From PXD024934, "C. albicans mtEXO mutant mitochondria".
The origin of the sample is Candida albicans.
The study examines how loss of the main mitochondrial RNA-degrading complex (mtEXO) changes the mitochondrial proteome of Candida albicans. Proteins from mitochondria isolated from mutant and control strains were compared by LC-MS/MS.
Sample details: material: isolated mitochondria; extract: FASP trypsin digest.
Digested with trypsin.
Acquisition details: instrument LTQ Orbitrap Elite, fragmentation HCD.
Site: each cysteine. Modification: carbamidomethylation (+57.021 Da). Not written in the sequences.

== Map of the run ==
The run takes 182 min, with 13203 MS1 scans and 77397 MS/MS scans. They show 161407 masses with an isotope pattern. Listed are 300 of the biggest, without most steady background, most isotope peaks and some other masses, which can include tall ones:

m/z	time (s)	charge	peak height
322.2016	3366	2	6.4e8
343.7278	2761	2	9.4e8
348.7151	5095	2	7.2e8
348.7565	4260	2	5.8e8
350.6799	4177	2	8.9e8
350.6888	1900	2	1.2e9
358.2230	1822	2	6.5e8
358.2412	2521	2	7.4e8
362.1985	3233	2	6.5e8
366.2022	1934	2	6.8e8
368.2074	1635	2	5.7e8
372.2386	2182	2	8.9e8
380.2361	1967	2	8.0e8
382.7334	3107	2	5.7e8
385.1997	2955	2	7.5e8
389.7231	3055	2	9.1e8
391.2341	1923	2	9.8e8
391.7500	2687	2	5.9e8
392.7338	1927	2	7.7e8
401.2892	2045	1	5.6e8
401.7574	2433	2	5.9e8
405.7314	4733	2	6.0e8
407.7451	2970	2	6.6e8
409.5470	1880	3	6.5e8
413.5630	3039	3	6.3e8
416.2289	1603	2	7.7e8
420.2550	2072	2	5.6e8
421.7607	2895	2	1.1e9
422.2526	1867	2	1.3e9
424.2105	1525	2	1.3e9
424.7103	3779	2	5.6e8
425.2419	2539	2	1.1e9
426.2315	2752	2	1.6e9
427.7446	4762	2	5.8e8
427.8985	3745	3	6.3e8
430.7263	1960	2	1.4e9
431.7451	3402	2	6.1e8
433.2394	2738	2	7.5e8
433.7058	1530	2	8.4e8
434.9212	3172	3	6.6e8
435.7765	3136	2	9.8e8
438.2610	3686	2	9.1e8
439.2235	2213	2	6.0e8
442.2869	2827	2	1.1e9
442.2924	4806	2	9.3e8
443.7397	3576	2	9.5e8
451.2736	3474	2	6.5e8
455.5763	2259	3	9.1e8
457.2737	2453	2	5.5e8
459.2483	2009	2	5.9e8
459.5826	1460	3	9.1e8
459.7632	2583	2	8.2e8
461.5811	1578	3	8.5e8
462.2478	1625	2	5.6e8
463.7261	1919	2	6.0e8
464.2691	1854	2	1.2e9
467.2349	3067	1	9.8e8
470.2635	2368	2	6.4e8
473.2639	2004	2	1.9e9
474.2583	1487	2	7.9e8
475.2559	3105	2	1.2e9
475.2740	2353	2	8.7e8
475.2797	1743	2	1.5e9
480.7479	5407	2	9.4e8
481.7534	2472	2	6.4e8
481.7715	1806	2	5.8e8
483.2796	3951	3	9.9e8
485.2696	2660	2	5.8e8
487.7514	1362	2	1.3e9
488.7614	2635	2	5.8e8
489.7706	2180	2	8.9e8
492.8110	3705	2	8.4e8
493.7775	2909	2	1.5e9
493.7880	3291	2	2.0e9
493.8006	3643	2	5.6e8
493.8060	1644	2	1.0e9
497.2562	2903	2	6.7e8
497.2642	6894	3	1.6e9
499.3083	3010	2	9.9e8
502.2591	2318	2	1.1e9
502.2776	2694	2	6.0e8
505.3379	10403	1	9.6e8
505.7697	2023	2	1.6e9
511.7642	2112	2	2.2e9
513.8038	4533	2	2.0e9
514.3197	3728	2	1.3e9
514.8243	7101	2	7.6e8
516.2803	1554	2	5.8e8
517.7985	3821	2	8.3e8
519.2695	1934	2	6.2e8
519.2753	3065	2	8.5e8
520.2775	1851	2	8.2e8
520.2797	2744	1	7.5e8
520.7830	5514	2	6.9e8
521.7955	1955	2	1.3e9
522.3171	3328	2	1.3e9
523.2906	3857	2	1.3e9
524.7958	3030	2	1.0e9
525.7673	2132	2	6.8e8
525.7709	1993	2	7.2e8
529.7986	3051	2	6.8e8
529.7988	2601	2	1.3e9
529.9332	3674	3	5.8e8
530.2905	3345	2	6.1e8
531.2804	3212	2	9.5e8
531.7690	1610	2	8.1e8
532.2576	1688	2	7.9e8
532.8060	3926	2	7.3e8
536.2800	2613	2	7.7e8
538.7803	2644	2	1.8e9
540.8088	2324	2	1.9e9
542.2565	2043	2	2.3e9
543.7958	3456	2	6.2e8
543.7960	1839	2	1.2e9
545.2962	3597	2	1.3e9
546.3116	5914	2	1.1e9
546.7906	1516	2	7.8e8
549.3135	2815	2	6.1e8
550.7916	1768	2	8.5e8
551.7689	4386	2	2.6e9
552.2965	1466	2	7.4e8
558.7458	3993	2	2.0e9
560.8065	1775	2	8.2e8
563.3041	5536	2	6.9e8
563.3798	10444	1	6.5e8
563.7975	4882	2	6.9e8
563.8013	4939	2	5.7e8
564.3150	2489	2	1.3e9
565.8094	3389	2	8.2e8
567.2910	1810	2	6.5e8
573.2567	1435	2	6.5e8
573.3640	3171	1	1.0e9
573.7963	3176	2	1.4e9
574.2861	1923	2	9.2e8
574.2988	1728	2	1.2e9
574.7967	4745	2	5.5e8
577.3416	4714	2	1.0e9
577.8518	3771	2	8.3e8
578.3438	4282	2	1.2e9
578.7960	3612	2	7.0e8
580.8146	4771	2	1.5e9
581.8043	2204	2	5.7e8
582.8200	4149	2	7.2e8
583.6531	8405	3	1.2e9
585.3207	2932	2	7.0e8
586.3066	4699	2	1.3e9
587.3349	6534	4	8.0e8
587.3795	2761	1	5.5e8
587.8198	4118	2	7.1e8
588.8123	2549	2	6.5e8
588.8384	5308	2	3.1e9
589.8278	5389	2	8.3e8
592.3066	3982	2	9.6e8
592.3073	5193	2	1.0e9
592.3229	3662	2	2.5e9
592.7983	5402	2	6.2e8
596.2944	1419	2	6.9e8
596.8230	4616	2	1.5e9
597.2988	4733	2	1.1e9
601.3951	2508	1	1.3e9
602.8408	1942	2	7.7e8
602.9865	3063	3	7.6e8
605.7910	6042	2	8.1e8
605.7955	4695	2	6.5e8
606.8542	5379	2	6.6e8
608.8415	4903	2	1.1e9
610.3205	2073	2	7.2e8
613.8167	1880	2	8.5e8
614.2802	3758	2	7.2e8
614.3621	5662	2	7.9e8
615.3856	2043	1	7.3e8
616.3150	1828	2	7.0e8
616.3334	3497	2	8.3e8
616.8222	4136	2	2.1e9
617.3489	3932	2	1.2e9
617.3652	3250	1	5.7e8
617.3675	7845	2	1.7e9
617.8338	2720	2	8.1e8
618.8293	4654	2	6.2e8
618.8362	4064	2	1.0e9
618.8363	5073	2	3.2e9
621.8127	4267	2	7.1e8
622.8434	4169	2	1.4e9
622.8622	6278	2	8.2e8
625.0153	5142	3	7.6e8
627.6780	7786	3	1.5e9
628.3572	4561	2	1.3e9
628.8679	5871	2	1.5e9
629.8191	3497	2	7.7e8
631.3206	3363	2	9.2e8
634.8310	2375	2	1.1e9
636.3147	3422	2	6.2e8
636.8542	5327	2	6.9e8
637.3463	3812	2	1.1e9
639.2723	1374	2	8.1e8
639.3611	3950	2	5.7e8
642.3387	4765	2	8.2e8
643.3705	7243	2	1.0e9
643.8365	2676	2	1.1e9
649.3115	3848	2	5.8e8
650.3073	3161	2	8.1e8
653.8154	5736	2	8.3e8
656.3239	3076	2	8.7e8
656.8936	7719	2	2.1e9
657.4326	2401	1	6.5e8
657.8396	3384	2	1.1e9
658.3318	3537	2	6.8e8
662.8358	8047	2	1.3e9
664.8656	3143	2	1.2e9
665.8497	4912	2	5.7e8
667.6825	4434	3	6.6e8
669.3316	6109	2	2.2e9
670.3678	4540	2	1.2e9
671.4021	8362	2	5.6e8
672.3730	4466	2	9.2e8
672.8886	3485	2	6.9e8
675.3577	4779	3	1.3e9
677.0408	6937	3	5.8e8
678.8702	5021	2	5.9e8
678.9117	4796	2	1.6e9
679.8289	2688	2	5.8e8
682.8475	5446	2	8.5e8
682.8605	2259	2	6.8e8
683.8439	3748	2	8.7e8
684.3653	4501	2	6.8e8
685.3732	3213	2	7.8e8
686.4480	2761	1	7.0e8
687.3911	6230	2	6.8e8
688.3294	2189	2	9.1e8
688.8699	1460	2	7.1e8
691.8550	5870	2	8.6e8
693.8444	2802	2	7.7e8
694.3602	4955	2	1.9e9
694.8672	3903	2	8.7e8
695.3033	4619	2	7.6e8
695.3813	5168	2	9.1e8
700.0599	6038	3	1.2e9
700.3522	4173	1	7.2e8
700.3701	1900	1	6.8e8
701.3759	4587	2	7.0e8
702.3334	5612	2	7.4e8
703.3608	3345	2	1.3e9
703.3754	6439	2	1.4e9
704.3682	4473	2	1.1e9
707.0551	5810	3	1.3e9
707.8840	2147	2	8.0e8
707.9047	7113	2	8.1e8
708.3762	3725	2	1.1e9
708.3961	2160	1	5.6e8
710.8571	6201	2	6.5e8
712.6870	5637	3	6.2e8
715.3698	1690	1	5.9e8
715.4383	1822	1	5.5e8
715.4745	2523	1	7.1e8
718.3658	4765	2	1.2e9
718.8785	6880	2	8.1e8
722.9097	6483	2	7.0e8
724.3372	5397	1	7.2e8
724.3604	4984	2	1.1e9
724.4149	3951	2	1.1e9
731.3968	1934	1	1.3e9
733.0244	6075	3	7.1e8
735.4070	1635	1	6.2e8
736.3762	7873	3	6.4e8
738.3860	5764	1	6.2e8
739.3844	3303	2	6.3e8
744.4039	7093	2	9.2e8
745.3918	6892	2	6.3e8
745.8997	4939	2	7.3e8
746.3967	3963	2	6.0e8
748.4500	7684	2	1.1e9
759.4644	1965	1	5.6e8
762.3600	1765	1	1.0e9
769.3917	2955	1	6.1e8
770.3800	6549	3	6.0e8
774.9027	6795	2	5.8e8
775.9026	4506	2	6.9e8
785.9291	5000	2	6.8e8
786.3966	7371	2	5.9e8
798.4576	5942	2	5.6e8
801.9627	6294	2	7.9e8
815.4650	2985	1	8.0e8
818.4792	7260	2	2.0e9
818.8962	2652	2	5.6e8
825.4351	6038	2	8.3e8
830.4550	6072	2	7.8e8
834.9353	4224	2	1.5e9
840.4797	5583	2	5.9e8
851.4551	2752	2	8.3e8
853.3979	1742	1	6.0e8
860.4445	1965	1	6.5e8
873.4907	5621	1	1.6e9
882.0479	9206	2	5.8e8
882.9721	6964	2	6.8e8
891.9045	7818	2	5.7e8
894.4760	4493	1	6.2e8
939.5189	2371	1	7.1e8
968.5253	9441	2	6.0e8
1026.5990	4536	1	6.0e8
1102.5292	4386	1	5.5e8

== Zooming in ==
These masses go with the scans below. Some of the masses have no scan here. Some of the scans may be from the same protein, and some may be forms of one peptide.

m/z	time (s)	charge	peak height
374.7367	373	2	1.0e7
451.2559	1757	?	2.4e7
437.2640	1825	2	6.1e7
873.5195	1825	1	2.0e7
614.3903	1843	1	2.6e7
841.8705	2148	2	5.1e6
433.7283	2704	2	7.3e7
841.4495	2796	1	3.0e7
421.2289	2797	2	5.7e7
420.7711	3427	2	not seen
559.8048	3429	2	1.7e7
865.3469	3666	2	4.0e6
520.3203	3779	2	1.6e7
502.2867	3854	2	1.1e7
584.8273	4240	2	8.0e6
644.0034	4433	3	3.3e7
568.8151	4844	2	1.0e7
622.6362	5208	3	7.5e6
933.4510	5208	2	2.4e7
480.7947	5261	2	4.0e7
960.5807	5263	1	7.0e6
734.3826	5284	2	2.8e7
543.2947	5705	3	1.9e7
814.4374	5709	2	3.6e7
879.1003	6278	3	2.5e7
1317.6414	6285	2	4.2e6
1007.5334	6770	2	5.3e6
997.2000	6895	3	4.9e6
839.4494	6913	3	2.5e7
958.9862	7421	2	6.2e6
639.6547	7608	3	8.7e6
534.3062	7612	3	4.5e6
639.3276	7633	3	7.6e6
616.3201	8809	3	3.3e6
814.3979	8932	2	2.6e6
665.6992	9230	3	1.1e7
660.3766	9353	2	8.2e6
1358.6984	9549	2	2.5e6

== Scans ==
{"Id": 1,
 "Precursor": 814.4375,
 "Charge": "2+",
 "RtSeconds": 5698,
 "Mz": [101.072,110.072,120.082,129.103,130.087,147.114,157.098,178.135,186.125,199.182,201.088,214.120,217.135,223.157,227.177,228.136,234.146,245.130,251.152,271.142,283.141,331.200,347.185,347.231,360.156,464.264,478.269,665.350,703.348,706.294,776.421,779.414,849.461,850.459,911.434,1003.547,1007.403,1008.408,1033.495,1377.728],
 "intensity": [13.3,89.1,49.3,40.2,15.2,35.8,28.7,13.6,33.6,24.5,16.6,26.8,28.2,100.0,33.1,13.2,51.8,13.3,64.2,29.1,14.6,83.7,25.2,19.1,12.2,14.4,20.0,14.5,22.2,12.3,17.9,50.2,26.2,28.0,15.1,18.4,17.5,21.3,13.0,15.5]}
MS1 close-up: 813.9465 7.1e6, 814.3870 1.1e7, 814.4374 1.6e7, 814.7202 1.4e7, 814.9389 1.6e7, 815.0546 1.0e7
Best hit: HINVNSIAPGFFPSK
Assignment confidence: 0.99
Other candidates: none
Peak annotations: a2 = 223.157, imm H = 110.072, y3 = 331.200, b2 = 251.152, y2 = 234.146, y7 = 779.414, imm F = 120.082, y1-18 = 129.103, y1 = 147.114, internal NV-28 = 186.125, internal FP-28 = 217.135, y8 = 850.459, internal NV = 214.120, b8 = 849.461, b3-18 = 347.185, y4 = 478.269, b10 = 1003.547, y13 = 1377.728, y1-17 = 130.087, b4 = 464.264, internal FP = 245.130, internal IN = 228.136

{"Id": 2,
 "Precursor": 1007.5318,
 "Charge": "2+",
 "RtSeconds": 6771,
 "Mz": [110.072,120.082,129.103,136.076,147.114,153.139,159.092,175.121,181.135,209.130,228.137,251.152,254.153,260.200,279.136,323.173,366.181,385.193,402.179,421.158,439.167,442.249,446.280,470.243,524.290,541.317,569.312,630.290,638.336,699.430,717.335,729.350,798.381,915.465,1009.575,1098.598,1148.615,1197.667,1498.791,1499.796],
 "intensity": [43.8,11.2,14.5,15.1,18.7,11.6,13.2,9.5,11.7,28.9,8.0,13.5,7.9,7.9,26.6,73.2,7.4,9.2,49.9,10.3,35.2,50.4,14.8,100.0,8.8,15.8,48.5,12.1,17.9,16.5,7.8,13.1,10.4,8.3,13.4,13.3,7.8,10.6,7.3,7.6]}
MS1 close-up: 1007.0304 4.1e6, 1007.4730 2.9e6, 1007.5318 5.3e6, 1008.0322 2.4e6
Best hit: TYHLDSVVGVENPGVWIK isolated at M+1
Assignment confidence: 0.99
Other candidates: none
Peak annotations: b3 = 402.179, imm H = 110.072, y1 = 147.114, y6 = 699.430, imm Y = 136.076, y3 = 446.280, y1-18 = 129.103, y10 = 1098.598, imm W = 159.092, b5 = 630.290, y11 = 1197.667, b7-18 = 798.381, b8 = 915.465, internal PGV = 254.153, y2 = 260.200, b6 = 717.335, y14 iso1 = 1499.796, internal HLD = 366.181, y14 = 1498.791

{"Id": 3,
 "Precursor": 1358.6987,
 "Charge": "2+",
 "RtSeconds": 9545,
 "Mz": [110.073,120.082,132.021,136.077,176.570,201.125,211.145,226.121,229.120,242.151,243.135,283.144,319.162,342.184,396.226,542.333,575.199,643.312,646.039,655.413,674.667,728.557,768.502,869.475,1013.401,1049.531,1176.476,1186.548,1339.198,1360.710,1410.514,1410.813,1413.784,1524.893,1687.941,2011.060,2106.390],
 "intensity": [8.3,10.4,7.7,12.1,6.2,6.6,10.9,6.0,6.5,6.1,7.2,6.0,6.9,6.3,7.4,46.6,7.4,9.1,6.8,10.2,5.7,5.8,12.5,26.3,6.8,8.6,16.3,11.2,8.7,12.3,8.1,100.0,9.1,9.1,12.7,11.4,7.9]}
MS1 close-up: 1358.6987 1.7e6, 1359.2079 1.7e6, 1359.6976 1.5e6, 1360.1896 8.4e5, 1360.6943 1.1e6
Best hit: unknown

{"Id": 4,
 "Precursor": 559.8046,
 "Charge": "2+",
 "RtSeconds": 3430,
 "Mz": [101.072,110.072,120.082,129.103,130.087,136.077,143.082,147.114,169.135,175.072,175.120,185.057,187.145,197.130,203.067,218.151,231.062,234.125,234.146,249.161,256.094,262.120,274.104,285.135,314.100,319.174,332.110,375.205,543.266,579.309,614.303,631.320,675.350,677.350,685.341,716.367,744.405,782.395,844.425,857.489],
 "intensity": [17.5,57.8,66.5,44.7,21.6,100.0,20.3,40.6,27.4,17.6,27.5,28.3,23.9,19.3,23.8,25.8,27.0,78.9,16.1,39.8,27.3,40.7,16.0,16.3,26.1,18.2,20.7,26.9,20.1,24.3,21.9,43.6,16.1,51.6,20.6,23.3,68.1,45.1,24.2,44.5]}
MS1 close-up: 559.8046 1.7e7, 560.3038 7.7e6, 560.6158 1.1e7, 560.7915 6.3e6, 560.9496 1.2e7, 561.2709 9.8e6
Best hit: NFIISQGPSR
Assignment confidence: 0.85
Other candidates: none
Peak annotations: a2 = 234.125, y7 = 744.405, imm F = 120.082, y8 = 857.489, y6 = 631.320, b2 = 262.120, y1 = 175.120, b3 = 375.205, imm Q = 101.072

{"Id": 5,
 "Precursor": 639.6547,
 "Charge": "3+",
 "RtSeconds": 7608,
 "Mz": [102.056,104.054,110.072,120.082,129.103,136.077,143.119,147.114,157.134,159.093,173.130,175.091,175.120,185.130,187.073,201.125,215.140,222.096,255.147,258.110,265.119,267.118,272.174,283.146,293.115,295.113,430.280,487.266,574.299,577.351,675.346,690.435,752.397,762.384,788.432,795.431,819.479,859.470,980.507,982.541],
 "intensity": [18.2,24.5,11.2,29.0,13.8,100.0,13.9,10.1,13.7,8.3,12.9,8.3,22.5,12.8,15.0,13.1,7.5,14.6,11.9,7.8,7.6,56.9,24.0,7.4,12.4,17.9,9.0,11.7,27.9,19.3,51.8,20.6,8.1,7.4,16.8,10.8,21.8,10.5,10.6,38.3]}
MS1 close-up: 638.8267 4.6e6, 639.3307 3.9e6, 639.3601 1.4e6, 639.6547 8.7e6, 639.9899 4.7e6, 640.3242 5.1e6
Best hit: MAN(deam)GLIEAAGEALTSTNPR
Assignment confidence: 0.75
Other candidates: none
Peak annotations: y6 = 675.346, y5 = 574.299, imm M = 104.054, y2 = 272.174, y1 = 175.120, imm E = 102.056, y7 = 788.432, y2-17 = 255.147, y4 = 487.266, y8 = 859.470, a2 = 175.091, internal AGE = 258.110

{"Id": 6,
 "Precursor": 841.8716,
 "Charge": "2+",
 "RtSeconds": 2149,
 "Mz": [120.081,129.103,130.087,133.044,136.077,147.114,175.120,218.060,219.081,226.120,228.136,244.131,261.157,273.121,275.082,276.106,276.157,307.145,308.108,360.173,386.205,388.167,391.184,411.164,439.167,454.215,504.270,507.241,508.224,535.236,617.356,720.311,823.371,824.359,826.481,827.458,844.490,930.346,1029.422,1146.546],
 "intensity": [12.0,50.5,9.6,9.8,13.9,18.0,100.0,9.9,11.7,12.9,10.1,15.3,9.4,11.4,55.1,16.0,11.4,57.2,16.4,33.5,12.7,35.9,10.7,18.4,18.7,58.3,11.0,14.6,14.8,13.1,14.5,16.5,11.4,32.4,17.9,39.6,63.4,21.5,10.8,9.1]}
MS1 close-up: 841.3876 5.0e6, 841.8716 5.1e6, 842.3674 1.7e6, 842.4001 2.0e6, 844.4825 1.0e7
Best hit: KDPANQVCFDCSNK
Assignment confidence: 0.90
Other candidates: none
Peak annotations: y1-18 = 129.103, y7 = 930.346, y1 = 147.114, y12^2 = 720.311, b2 = 244.131, y4 = 508.224, b2-18 = 226.120, imm F = 120.081, y8 = 1029.422, imm C(cam) = 133.044, y1-17 = 130.087, y2 = 261.157

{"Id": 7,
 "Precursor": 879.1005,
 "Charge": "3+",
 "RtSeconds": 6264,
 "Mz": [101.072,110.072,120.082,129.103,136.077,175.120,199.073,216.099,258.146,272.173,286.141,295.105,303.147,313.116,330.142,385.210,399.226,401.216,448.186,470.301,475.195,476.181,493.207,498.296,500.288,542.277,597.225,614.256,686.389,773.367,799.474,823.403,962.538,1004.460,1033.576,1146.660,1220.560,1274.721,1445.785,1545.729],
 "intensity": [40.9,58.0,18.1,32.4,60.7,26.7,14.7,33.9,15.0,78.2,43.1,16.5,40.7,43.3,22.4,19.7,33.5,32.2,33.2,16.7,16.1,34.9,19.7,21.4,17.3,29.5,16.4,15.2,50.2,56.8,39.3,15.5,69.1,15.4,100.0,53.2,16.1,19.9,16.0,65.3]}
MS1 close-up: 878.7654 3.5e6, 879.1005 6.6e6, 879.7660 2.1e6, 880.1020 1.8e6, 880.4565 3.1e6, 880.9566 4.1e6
Best hit: QSNYVN(deam)GIIVPLDGGAHNNQPAAHF isolated at M+1
Assignment confidence: 0.90
Other candidates: none
Peak annotations: y15 = 1545.729, imm Y = 136.077, imm H = 110.072, y15^2 = 773.367, b3-17 = 313.116, internal N(deam)GI = 286.141, a1 = 101.072, y2 = 303.147, b4-17 = 476.181, b2 = 216.099, internal N(deam)GII = 399.226, y5 = 542.277, b3 = 330.142, b4 = 493.207, internal VN(deam)GI = 385.210, imm F = 120.082, y12 = 1220.560, b4-18 = 475.195, b2-17 = 199.073

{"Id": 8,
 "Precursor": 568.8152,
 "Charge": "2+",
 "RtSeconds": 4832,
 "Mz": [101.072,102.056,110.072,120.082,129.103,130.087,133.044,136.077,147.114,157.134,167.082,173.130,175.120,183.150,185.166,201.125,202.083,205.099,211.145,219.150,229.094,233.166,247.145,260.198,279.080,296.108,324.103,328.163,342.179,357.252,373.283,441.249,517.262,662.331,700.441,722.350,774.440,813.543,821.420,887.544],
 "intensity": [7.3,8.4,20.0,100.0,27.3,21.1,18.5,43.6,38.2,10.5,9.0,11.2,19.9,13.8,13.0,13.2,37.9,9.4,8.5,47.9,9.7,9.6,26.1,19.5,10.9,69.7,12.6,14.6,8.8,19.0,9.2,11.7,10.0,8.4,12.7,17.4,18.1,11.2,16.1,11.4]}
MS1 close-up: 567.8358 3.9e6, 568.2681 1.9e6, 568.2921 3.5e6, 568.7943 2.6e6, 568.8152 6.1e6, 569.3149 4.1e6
Best hit: CYINNVLLK
Assignment confidence: 0.99
Other candidates: none
Peak annotations: a2 = 296.108, imm Y = 136.077, y1 = 147.114, y1-18 = 129.103, y1-17 = 130.087, y2 = 260.198, a1 = 133.044, internal NNV = 328.163, y6 = 700.441, b2 = 324.103, internal INNV = 441.249, y3 = 373.283, internal INN = 342.179

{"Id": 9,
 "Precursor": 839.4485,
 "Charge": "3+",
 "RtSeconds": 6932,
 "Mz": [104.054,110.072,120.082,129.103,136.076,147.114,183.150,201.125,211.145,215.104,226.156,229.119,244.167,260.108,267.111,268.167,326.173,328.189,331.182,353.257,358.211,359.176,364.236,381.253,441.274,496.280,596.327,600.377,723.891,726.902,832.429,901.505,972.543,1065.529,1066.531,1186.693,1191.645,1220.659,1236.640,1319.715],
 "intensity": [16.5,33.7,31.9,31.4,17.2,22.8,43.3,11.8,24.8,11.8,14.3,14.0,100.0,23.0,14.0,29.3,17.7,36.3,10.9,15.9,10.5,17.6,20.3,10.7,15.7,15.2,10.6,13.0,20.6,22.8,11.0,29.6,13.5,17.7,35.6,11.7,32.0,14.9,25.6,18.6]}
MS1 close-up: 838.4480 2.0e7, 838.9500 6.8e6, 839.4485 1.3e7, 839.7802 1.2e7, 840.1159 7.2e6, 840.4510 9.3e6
Best hit: VDILVANAGASWGAPLEDHPVSAVK
Assignment confidence: 0.90
Other candidates: none
Peak annotations: b3 = 328.189, imm H = 110.072, y11 = 1191.645, y1-18 = 129.103, b13-18 = 1236.640, y1 = 147.114, y13 = 1319.715, b4 = 441.274, y6 = 600.377, b2 = 215.104, y16^2 = 832.429, y11^2 = 596.327

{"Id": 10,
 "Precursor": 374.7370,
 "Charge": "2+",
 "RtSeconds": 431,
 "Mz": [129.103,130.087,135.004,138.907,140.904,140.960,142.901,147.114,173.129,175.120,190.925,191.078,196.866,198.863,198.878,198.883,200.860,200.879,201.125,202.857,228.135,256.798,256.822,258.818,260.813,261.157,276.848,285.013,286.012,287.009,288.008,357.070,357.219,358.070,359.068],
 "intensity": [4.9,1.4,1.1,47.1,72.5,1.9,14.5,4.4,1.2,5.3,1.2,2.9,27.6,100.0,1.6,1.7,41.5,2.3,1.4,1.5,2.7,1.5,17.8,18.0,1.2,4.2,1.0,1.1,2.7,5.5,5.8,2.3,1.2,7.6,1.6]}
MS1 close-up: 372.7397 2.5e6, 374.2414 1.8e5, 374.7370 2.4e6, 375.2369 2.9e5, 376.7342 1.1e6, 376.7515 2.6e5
Best hit: unassigned

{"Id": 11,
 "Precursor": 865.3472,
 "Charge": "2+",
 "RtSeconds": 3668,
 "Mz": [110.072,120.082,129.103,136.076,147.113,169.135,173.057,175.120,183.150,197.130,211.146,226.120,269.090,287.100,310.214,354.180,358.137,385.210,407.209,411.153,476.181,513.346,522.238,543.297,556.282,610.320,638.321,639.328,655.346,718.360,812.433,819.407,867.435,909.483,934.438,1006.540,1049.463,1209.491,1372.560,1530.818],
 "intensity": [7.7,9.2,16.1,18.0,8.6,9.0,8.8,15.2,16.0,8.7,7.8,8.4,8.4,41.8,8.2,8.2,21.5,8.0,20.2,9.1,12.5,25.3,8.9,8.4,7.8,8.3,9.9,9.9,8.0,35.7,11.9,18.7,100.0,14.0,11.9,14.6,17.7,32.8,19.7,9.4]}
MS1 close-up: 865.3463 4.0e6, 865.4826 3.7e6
Best hit: DGNAYCDDTPVDTMR
Assignment confidence: 0.99
Other candidates: none
Peak annotations: b3 = 287.100, y6 = 718.360, y10 = 1209.491, b4 = 358.137, y3 = 407.209, y11 = 1372.560, y7 = 819.407, imm Y = 136.076, y9 = 1049.463, y1 = 175.120, y8 = 934.438, internal PV-28 = 169.135, y4 = 522.238, b2 = 173.057, internal PV = 197.130, b3-18 = 269.090

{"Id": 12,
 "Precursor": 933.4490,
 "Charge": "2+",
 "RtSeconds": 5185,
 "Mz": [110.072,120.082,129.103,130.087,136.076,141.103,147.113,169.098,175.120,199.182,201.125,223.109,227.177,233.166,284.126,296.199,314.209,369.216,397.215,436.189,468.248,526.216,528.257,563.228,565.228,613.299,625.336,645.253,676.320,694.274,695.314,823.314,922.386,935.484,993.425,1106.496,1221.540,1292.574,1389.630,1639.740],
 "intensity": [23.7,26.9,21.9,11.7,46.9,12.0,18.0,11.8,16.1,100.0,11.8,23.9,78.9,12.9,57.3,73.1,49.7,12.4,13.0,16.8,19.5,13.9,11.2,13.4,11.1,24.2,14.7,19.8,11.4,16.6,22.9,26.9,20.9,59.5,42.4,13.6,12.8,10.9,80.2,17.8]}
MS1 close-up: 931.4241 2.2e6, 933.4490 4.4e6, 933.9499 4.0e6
Best hit: IISYPADIAVEEECEK
Assignment confidence: 0.99
Other candidates: none
Peak annotations: a2 = 199.182, y12 = 1389.630, b2 = 227.177, b3-18 = 296.199, internal PAD = 284.126, b3 = 314.209, imm Y = 136.076, y8 = 993.425, y6 = 823.314, y12^2 = 695.314, y1-18 = 129.103, y7 = 922.386, internal PADIA = 468.248, y1 = 147.113, y14 = 1639.740, y3 = 436.189, y5 = 694.274, y9 = 1106.496, y10 = 1221.540, internal PA-28 = 141.103, internal IS = 201.125, internal PA = 169.098, y1-17 = 130.087, y4 = 565.228, y11 = 1292.574

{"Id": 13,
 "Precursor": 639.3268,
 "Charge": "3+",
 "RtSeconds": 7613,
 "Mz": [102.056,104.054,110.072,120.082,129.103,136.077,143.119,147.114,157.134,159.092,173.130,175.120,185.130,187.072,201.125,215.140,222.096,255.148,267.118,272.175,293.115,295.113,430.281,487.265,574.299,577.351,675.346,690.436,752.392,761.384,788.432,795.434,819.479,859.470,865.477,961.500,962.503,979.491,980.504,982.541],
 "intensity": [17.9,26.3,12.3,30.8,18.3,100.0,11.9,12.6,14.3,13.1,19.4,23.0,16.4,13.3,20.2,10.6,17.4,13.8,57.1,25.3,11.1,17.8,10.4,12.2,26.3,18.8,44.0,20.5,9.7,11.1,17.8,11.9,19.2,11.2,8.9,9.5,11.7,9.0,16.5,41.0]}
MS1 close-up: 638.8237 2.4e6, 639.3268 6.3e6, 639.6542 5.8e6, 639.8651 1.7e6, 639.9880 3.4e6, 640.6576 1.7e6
Best hit: MANGLIEAAGEALTSTNPR
Assignment confidence: 0.90
Other candidates: none
Peak annotations: y6 = 675.346, y5 = 574.299, imm M = 104.054, y2 = 272.175, y1 = 175.120, imm E = 102.056, y7 = 788.432, y2-17 = 255.148, y4 = 487.265, y8 = 859.470
Likely co-fragmented peptide: MYYELFAIAR [z=2] - b2 = 295.113, y4 = 430.281, y5 = 577.351, y6 = 690.436, y7 = 819.479, y8 = 982.541

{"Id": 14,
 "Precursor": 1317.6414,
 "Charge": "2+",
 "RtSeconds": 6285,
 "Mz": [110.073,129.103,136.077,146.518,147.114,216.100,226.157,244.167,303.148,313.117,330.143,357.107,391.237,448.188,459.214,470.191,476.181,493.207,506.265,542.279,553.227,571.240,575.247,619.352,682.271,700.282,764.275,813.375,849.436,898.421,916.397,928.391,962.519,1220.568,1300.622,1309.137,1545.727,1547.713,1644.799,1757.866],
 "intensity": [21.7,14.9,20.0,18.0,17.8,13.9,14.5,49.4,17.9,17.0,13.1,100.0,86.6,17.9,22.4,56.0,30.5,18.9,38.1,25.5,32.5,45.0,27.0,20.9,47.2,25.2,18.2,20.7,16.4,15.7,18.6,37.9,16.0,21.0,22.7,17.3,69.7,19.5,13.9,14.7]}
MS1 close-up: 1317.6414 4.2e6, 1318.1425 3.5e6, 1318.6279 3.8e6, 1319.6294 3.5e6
Best hit: QSNYVN(deam)GIIVPLDGGAHNNQPAAHF
Assignment confidence: 0.80
Other candidates: none
Peak annotations: y15 = 1545.727, b4-17 = 476.181, b5-17 = 575.247, y5 = 542.279, imm H = 110.073, y12 = 1220.568, imm Y = 136.077, b4 = 493.207, y2 = 303.148, precursor-17^2 = 1309.137, b3-17 = 313.117, y8 = 898.421, y17 = 1757.866, b2 = 216.100, y16 = 1644.799, b3 = 330.143

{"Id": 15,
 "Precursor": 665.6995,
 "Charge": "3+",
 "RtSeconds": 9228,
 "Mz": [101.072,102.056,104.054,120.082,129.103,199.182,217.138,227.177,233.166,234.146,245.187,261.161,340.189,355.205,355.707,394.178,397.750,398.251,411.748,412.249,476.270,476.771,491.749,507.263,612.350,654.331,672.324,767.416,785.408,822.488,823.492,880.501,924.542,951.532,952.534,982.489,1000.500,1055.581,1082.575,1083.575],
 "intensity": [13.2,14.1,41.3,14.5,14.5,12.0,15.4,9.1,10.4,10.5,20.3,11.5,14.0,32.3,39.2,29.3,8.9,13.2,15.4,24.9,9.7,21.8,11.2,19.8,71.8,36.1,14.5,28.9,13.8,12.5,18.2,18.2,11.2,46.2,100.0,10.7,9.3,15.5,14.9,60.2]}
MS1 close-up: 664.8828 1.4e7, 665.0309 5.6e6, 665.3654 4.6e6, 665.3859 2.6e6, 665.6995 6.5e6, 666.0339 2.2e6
Best hit: LGEKEDIQSLLIFLCSK isolated at M+2
Assignment confidence: 0.99
Other candidates: none
Peak annotations: y5 = 654.331, y3 = 394.178, y6 = 767.416, y4 = 507.263, y7 = 880.501, y1-18 = 129.103, b6 = 672.324, imm F = 120.082, imm E = 102.056, b7 = 785.408, imm Q = 101.072, b9-18^2 = 491.749, b9-18 = 982.489, y2 = 234.146, b9 = 1000.500

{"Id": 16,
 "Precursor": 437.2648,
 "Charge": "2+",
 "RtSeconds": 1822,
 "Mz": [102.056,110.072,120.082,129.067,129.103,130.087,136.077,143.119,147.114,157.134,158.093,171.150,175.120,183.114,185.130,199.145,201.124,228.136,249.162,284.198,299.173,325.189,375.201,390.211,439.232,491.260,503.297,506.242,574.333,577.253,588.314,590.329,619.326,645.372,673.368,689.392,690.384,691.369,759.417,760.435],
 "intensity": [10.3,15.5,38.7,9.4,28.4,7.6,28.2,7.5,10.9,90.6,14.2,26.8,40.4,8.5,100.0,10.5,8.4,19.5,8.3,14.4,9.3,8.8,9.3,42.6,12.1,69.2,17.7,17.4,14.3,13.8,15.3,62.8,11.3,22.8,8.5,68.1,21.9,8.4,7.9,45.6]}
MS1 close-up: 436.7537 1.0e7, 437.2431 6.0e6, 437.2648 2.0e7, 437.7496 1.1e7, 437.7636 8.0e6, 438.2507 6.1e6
Best hit: IAVVTGGTR
Assignment confidence: 0.99
Other candidates: none
Peak annotations: b2 = 185.130, a2 = 157.134, y5 = 491.260, y7 = 689.392, y6 = 590.329, y8 = 760.435, y4 = 390.211, y1 = 175.120, internal VV-28 = 171.150, b3 = 284.198, y1-17 = 158.093, internal VV = 199.145, internal VT-18 = 183.114, internal VT = 201.124
Likely co-fragmented peptide: LNAAIGASR [z=2] - b2 = 228.136, b3 = 299.173, y5 = 503.297, y6 = 574.333, y7 = 645.372, y8 = 759.417

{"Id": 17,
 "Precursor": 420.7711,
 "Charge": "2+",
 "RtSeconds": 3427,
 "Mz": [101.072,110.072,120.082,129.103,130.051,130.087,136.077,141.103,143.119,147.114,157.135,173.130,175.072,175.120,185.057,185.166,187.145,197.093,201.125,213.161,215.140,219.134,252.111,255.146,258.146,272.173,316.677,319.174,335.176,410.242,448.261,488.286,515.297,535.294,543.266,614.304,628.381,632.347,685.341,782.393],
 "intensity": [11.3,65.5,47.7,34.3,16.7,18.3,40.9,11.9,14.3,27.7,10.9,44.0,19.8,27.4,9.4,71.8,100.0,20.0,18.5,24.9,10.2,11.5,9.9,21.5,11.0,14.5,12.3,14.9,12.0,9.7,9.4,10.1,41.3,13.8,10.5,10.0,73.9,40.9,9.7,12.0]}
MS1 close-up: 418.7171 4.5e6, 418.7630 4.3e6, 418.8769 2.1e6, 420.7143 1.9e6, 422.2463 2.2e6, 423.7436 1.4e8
Best hit: LVLGSVPR
Assignment confidence: 0.98
Other candidates: none
Peak annotations: y6 = 628.381, a2 = 185.166, y5 = 515.297, y1 = 175.120, b2 = 213.161, y2-17 = 255.146, y2 = 272.173, internal LGS = 258.146

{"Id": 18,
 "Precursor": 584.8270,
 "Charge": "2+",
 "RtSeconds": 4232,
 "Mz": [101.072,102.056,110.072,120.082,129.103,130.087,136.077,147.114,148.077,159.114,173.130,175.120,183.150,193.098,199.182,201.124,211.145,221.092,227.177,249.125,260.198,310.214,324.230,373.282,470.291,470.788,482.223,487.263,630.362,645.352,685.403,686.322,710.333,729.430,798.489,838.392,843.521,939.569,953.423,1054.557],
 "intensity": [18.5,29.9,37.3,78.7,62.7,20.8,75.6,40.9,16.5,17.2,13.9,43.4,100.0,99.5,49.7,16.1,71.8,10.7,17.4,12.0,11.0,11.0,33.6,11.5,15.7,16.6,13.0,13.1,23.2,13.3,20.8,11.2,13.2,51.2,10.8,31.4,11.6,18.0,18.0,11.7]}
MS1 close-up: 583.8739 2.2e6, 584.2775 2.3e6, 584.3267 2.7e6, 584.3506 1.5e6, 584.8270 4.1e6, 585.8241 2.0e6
Best hit: TAAAGGKKEAHK
Assignment confidence: 0.35
Other candidates: none
Peak annotations: y1-18 = 129.103, y1 = 147.114, imm H = 110.072, imm E = 102.056, y1-17 = 130.087, b8 = 685.403

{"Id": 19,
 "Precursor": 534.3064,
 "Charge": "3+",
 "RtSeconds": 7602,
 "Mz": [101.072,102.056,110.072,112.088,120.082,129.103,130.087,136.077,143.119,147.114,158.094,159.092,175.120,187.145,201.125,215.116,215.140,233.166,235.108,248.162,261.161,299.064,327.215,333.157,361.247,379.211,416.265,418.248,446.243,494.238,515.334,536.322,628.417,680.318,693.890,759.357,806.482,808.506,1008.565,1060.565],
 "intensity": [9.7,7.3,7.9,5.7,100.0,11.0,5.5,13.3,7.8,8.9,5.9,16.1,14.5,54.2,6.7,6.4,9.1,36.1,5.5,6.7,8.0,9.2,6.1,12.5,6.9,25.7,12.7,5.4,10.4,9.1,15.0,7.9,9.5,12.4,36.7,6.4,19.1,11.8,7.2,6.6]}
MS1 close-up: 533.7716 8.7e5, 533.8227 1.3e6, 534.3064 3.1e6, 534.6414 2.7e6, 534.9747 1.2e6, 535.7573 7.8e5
Best hit: TLGLRPVAIWDFGR
Assignment confidence: 0.99
Other candidates: none
Peak annotations: imm F = 120.082, a2 = 187.145, y12^2 = 693.890, y3 = 379.211, imm W = 159.092, y1 = 175.120, y5 = 680.318, b8 = 808.506, b2 = 215.140, y4 = 494.238, y9 = 1060.565, y2-17 = 215.116, internal GLR = 327.215, y1-17 = 158.094, imm R-17 = 112.088
Likely co-fragmented peptide: KSDLEADVLLVAIGR [z=3] - y4 = 416.265, y5 = 515.334, y6 = 628.417, b7 = 759.357

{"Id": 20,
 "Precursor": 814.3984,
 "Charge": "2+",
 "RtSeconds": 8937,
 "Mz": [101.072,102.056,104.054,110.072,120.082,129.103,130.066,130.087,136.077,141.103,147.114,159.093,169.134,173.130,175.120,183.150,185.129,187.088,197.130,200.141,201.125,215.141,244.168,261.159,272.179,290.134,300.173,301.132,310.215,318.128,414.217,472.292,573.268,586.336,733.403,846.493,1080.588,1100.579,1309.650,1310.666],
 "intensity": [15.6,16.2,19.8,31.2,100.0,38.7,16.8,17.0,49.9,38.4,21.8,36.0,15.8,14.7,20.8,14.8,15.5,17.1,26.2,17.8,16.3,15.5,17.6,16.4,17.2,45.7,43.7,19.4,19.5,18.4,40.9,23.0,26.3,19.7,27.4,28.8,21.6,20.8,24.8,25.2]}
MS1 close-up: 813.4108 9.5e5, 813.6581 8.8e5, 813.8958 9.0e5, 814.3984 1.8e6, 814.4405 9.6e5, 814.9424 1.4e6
Best hit: MWNDSFLFNPLSR isolated at M+1
Assignment confidence: 0.99
Other candidates: none
Peak annotations: imm F = 120.082, a2 = 290.134, imm W = 159.093, y7 = 846.493, y6 = 733.403, y11 = 1309.650, y4 = 472.292, y9 = 1080.588, y1 = 175.120, imm M = 104.054, y5 = 586.336, b2 = 318.128

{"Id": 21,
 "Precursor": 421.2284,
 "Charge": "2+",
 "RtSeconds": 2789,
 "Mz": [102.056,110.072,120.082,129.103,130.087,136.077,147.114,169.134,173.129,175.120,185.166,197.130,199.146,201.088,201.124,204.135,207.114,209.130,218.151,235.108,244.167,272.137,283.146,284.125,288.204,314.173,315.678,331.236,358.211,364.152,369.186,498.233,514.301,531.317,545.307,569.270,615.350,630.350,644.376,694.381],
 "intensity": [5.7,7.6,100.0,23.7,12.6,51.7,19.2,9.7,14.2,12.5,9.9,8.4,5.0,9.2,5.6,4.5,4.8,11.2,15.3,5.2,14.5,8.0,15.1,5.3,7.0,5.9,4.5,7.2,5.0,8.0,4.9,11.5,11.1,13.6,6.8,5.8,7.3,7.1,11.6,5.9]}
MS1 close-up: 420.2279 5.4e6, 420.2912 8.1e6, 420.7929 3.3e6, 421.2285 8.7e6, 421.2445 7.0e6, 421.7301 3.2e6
Best hit: FYAEIAK
Assignment confidence: 0.99
Other candidates: none
Peak annotations: imm F = 120.082, imm Y = 136.077, y1-18 = 129.103, y1 = 147.114, y2 = 218.151, a2 = 283.146, y5 = 531.317, y1-17 = 130.087, internal AE = 201.088, internal YAE = 364.152, y3 = 331.236, internal AEI = 314.173, y6 = 694.381, imm E = 102.056, y2-17 = 201.124, internal YA = 235.108, internal YA-28 = 207.114

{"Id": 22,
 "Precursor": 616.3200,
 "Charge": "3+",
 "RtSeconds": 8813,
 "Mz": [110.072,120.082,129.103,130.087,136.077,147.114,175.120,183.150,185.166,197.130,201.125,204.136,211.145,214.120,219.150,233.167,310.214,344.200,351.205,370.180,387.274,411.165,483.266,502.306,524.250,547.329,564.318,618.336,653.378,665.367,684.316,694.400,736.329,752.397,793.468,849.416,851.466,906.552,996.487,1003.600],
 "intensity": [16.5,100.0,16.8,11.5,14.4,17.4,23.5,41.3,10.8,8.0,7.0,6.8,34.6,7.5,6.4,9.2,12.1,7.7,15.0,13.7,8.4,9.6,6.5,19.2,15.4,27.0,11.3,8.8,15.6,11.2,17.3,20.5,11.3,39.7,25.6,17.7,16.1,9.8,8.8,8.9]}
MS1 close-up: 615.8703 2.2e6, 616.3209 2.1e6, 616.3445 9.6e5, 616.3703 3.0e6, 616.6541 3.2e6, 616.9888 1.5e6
Best hit: GTHDLPDLFVSTFIER
Assignment confidence: 0.99
Other candidates: none
Peak annotations: imm F = 120.082, internal LP-28 = 183.150, y6 = 752.397, internal LP = 211.145, y1 = 175.120, b8 = 849.416, imm H = 110.072, y7 = 851.466, b5 = 524.250, b7 = 736.329, y4 = 564.318, y5 = 665.367, b4 = 411.165, b9 = 996.487

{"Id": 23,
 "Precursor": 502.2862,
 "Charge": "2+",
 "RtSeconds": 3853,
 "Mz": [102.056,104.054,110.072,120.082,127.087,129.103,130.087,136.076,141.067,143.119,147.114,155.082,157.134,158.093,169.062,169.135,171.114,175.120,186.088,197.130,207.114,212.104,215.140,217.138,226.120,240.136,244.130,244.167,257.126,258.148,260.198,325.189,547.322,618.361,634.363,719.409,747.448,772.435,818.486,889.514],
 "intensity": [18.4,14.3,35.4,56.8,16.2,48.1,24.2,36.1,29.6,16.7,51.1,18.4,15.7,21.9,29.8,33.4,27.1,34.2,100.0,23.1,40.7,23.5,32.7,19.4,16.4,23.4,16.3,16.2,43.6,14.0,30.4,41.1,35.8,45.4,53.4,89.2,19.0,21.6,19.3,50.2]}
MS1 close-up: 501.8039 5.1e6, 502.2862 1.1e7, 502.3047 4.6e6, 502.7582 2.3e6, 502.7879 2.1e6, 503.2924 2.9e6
Best hit: ANALMGSVIK
Assignment confidence: 0.99
Other candidates: none
Peak annotations: b2 = 186.088, y6 = 634.363, y1 = 147.114, y1-18 = 129.103, b3 = 257.126, y2 = 260.198, b2-17 = 169.062, y1-17 = 130.087, a2 = 158.093, y8 = 818.486, y7 = 747.448, internal GSV-18 = 226.120, internal GSV = 244.130, imm M = 104.054
Likely co-fragmented peptide: IGITASALTR [z=2] - b2 = 171.114, y1 = 175.120, y5 = 547.322, y6 = 618.361, y7 = 719.409, y9 = 889.514

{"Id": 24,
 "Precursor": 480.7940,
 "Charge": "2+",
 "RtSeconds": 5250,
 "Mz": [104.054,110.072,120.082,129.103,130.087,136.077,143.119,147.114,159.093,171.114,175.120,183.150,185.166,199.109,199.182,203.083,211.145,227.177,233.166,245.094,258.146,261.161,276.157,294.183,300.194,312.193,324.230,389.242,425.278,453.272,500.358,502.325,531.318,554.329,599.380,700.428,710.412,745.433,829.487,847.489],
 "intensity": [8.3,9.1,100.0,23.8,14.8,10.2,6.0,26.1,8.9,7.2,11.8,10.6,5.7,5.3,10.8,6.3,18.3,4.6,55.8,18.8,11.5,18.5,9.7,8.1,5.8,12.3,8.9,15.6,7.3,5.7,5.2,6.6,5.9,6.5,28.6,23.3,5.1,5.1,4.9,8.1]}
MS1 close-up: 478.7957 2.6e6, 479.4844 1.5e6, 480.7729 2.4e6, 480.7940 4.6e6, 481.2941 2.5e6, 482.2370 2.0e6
Best hit: LFTPLLEK
Assignment confidence: 0.99
Other candidates: none
Peak annotations: imm F = 120.082, a2 = 233.166, y5 = 599.380, y1 = 147.114, y1-18 = 129.103, y6 = 700.428, b2 = 261.161, internal PL = 211.145, y3 = 389.242, y1-17 = 130.087, internal TPL = 312.193, y2-18 = 258.146, internal LL-28 = 199.182, internal PL-28 = 183.150, y2 = 276.157, internal PLL = 324.230, y7 = 847.489, internal TPL-18 = 294.183, internal TPLL = 425.278, internal TP-28 = 171.114, y4 = 502.325, y5^2 = 300.194, internal PLLE = 453.272, internal TP = 199.109, y7-18 = 829.487, internal LL = 227.177

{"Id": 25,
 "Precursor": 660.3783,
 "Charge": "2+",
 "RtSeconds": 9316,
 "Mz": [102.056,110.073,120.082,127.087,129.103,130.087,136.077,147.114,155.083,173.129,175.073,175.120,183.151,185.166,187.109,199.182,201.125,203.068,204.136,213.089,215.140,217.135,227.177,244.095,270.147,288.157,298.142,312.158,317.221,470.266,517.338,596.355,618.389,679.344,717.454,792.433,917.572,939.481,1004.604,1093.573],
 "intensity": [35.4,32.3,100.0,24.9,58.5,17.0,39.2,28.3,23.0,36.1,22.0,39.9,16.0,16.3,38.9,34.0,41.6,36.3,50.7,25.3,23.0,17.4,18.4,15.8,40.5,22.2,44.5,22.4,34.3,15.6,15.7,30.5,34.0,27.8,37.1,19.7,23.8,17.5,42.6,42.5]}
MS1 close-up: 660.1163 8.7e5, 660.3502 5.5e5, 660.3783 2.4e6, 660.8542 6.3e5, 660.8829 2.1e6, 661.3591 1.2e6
Best hit: DSISSLVTSIIGK
Assignment confidence: 0.99
Other candidates: none
Peak annotations: y1-18 = 129.103, y2 = 204.136, b3-18 = 298.142, y10 = 1004.604, y2-17 = 187.109, y7 = 717.454, b2 = 203.068, y3 = 317.221, y6 = 618.389, y1 = 147.114, y9 = 917.572, a3 = 288.157, a2 = 175.073, y1-17 = 130.087, y5 = 517.338

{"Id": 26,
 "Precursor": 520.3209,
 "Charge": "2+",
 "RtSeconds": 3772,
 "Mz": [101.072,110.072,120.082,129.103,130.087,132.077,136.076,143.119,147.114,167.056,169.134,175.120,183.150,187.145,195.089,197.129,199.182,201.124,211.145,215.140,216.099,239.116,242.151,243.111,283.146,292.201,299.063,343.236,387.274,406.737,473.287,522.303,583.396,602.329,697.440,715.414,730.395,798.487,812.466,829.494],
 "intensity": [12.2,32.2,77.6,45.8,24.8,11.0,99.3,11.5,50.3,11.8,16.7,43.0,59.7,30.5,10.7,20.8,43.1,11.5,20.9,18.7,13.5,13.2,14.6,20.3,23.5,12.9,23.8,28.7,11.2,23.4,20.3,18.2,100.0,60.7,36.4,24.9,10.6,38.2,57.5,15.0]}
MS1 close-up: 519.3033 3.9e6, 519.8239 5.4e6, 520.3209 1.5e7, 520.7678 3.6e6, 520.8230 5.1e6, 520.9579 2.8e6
Best hit: AGLTNPVLVR
Assignment confidence: 0.99
Other candidates: none
Peak annotations: y5 = 583.396, y1 = 175.120, y7 = 798.487, y6 = 697.440, b3 = 242.151, y5^2 = 292.201, a2 = 101.072, y3 = 387.274

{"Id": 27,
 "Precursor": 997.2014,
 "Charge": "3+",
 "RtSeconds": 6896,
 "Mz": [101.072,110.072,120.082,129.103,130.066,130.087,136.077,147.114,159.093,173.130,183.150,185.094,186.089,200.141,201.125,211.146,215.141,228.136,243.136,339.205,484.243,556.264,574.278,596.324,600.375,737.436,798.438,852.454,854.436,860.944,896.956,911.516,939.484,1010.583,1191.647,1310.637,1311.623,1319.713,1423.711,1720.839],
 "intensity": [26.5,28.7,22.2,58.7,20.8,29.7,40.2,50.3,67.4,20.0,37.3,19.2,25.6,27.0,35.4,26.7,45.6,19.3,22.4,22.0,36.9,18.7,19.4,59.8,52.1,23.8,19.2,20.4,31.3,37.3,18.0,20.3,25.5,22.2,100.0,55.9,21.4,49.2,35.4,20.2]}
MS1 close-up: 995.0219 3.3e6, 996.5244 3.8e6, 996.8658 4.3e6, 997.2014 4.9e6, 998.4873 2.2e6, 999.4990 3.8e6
Best hit: QVDKVDILVANAGASWGAPLEDHPVSAVK isolated at M+3
Assignment confidence: 0.90
Other candidates: none
Peak annotations: y11 = 1191.647, imm W = 159.093, y11^2 = 596.324, y1-18 = 129.103, y6 = 600.375, y1 = 147.114, y13 = 1319.713, internal LE-28 = 215.141, y17^2 = 860.944, internal PL-28 = 183.150, b17-17^2 = 854.436, y1-17 = 130.087, imm H = 110.072, a2 = 200.141, internal PL = 211.146, a1 = 101.072, internal AN = 186.089, y7 = 737.436, internal LE = 243.136, b9 = 1010.583, internal GAPL = 339.205, y8 = 852.454, b8 = 911.516, b2 = 228.136, b7 = 798.438

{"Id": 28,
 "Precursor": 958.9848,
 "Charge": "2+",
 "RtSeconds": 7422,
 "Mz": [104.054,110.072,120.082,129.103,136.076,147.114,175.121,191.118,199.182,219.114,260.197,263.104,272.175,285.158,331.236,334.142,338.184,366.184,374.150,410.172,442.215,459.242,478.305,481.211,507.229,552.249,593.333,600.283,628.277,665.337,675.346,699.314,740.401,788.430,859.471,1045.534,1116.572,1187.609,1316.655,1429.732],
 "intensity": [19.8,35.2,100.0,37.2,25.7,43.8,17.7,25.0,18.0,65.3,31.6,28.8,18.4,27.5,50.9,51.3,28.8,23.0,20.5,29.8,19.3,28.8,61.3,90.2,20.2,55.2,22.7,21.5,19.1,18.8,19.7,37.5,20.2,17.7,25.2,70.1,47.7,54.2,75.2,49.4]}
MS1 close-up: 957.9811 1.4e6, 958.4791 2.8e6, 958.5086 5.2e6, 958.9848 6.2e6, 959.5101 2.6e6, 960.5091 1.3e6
Best hit: MANGLIEAAGEALTSTNPR isolated at M+1
Assignment confidence: 0.98
Other candidates: none
Peak annotations: y13 = 1316.655, y10 = 1045.534, y12 = 1187.609, y14 = 1429.732, y11 = 1116.572, internal NGL = 285.158, y8 = 859.471, b4 = 374.150, imm M = 104.054, y6 = 675.346, y2 = 272.175, y1 = 175.121, y7 = 788.430

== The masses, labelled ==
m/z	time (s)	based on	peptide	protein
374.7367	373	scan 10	unknown	-
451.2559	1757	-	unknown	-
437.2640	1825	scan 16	IAVVTGGTR	Uncharacterized protein (Q59RC4)
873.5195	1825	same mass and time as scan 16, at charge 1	IAVVTGGTR	Uncharacterized protein (Q59RC4)
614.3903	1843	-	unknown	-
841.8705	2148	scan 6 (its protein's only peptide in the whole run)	KDPANQVCFDCSNK	GLO3 (rests on one peptide)
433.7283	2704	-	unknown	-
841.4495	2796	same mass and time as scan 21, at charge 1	FYAEIAK	Uncharacterized protein (Q59RC4)
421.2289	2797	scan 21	FYAEIAK	Uncharacterized protein (Q59RC4)
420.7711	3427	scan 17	LVLGSVPR	DBP10
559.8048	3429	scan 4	NFIISQGPSR	GUS1
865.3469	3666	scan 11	DGNAYCDDTPVDTMR	GUS1
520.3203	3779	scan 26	AGLTNPVLVR	DBP10
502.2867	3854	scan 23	ANALMGSVIK	GUS1
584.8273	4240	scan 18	TAAAGGKKEAHK (only a guess)	GUS1, if the peptide is right
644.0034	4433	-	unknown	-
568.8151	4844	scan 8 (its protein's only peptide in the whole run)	CYINNVLLK	Octanoyltransferase (Q5AI42) (rests on one peptide)
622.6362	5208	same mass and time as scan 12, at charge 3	IISYPADIAVEEECEK	Uncharacterized protein (Q59RC4)
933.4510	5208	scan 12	IISYPADIAVEEECEK	Uncharacterized protein (Q59RC4)
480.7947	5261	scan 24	LFTPLLEK	Uncharacterized protein (Q59RC4)
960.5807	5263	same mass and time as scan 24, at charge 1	LFTPLLEK	Uncharacterized protein (Q59RC4)
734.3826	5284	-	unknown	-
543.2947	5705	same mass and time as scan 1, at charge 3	HINVNSIAPGFFPSK	Uncharacterized protein (Q59RC4)
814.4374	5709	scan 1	HINVNSIAPGFFPSK	Uncharacterized protein (Q59RC4)
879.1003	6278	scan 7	QSNYVN(deam)GIIVPLDGGAHNNQPAAHF isolated at M+1	Uncharacterized protein (Q59RC4)
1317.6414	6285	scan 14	QSNYVN(deam)GIIVPLDGGAHNNQPAAHF (uncertain)	Uncharacterized protein (Q59RC4), if the peptide is right
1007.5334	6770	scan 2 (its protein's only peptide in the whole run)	TYHLDSVVGVENPGVWIK isolated at M+1	Octanoyltransferase (Q5AI42) (rests on one peptide)
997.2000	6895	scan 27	QVDKVDILVANAGASWGAPLEDHPVSAVK isolated at M+3	Uncharacterized protein (Q59RC4)
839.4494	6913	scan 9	VDILVANAGASWGAPLEDHPVSAVK	Uncharacterized protein (Q59RC4)
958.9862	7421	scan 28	MANGLIEAAGEALTSTNPR isolated at M+1	Uncharacterized protein (Q59RC4)
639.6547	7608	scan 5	MAN(deam)GLIEAAGEALTSTNPR (uncertain)	Uncharacterized protein (Q59RC4), if the peptide is right
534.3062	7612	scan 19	TLGLRPVAIWDFGR	GUS1
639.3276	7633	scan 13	MANGLIEAAGEALTSTNPR	Uncharacterized protein (Q59RC4)
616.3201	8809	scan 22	GTHDLPDLFVSTFIER	CHS6
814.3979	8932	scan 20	MWNDSFLFNPLSR isolated at M+1	CHS6
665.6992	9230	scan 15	LGEKEDIQSLLIFLCSK isolated at M+2	Uncharacterized protein (Q59RC4)
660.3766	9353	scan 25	DSISSLVTSIIGK	CHS6
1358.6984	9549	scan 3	unknown	-

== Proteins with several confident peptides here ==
- Scans 1, 7, 9, 12, 13, 15, 16, 21, 24, 27 and 28: 10 peptides of Uncharacterized protein (CAALFM_C104460CA, Q59RC4). These scans cover residues 10-18, 66-117, 133-140, 192-225 and 228-269 of its 269 residues. Scans 5 and 14 may belong here too.
- Scans 2 and 8: 2 peptides of Octanoyltransferase (CAALFM_C103180WA, Q5AI42). These scans cover residues 157-165 and 174-191 of its 287 residues.
- Scans 4, 11, 19 and 23: 4 peptides of glutamate--tRNA ligase (GUS1, A0A1D8PQL8). These scans cover residues 138-147, 304-318, 431-444 and 492-501 of its 725 residues. Scan 18 may belong here too.
- Scans 17 and 26: 2 peptides of ATP-dependent RNA helicase DBP10 (DBP10, Q5ANB2). These scans cover residues 293-302 and 549-556 of its 908 residues.
- Scans 20, 22 and 25: 3 peptides of Chs6p (CHS6, A0A1D8PR92). These scans cover residues 362-377, 410-422 and 589-601 of its 761 residues.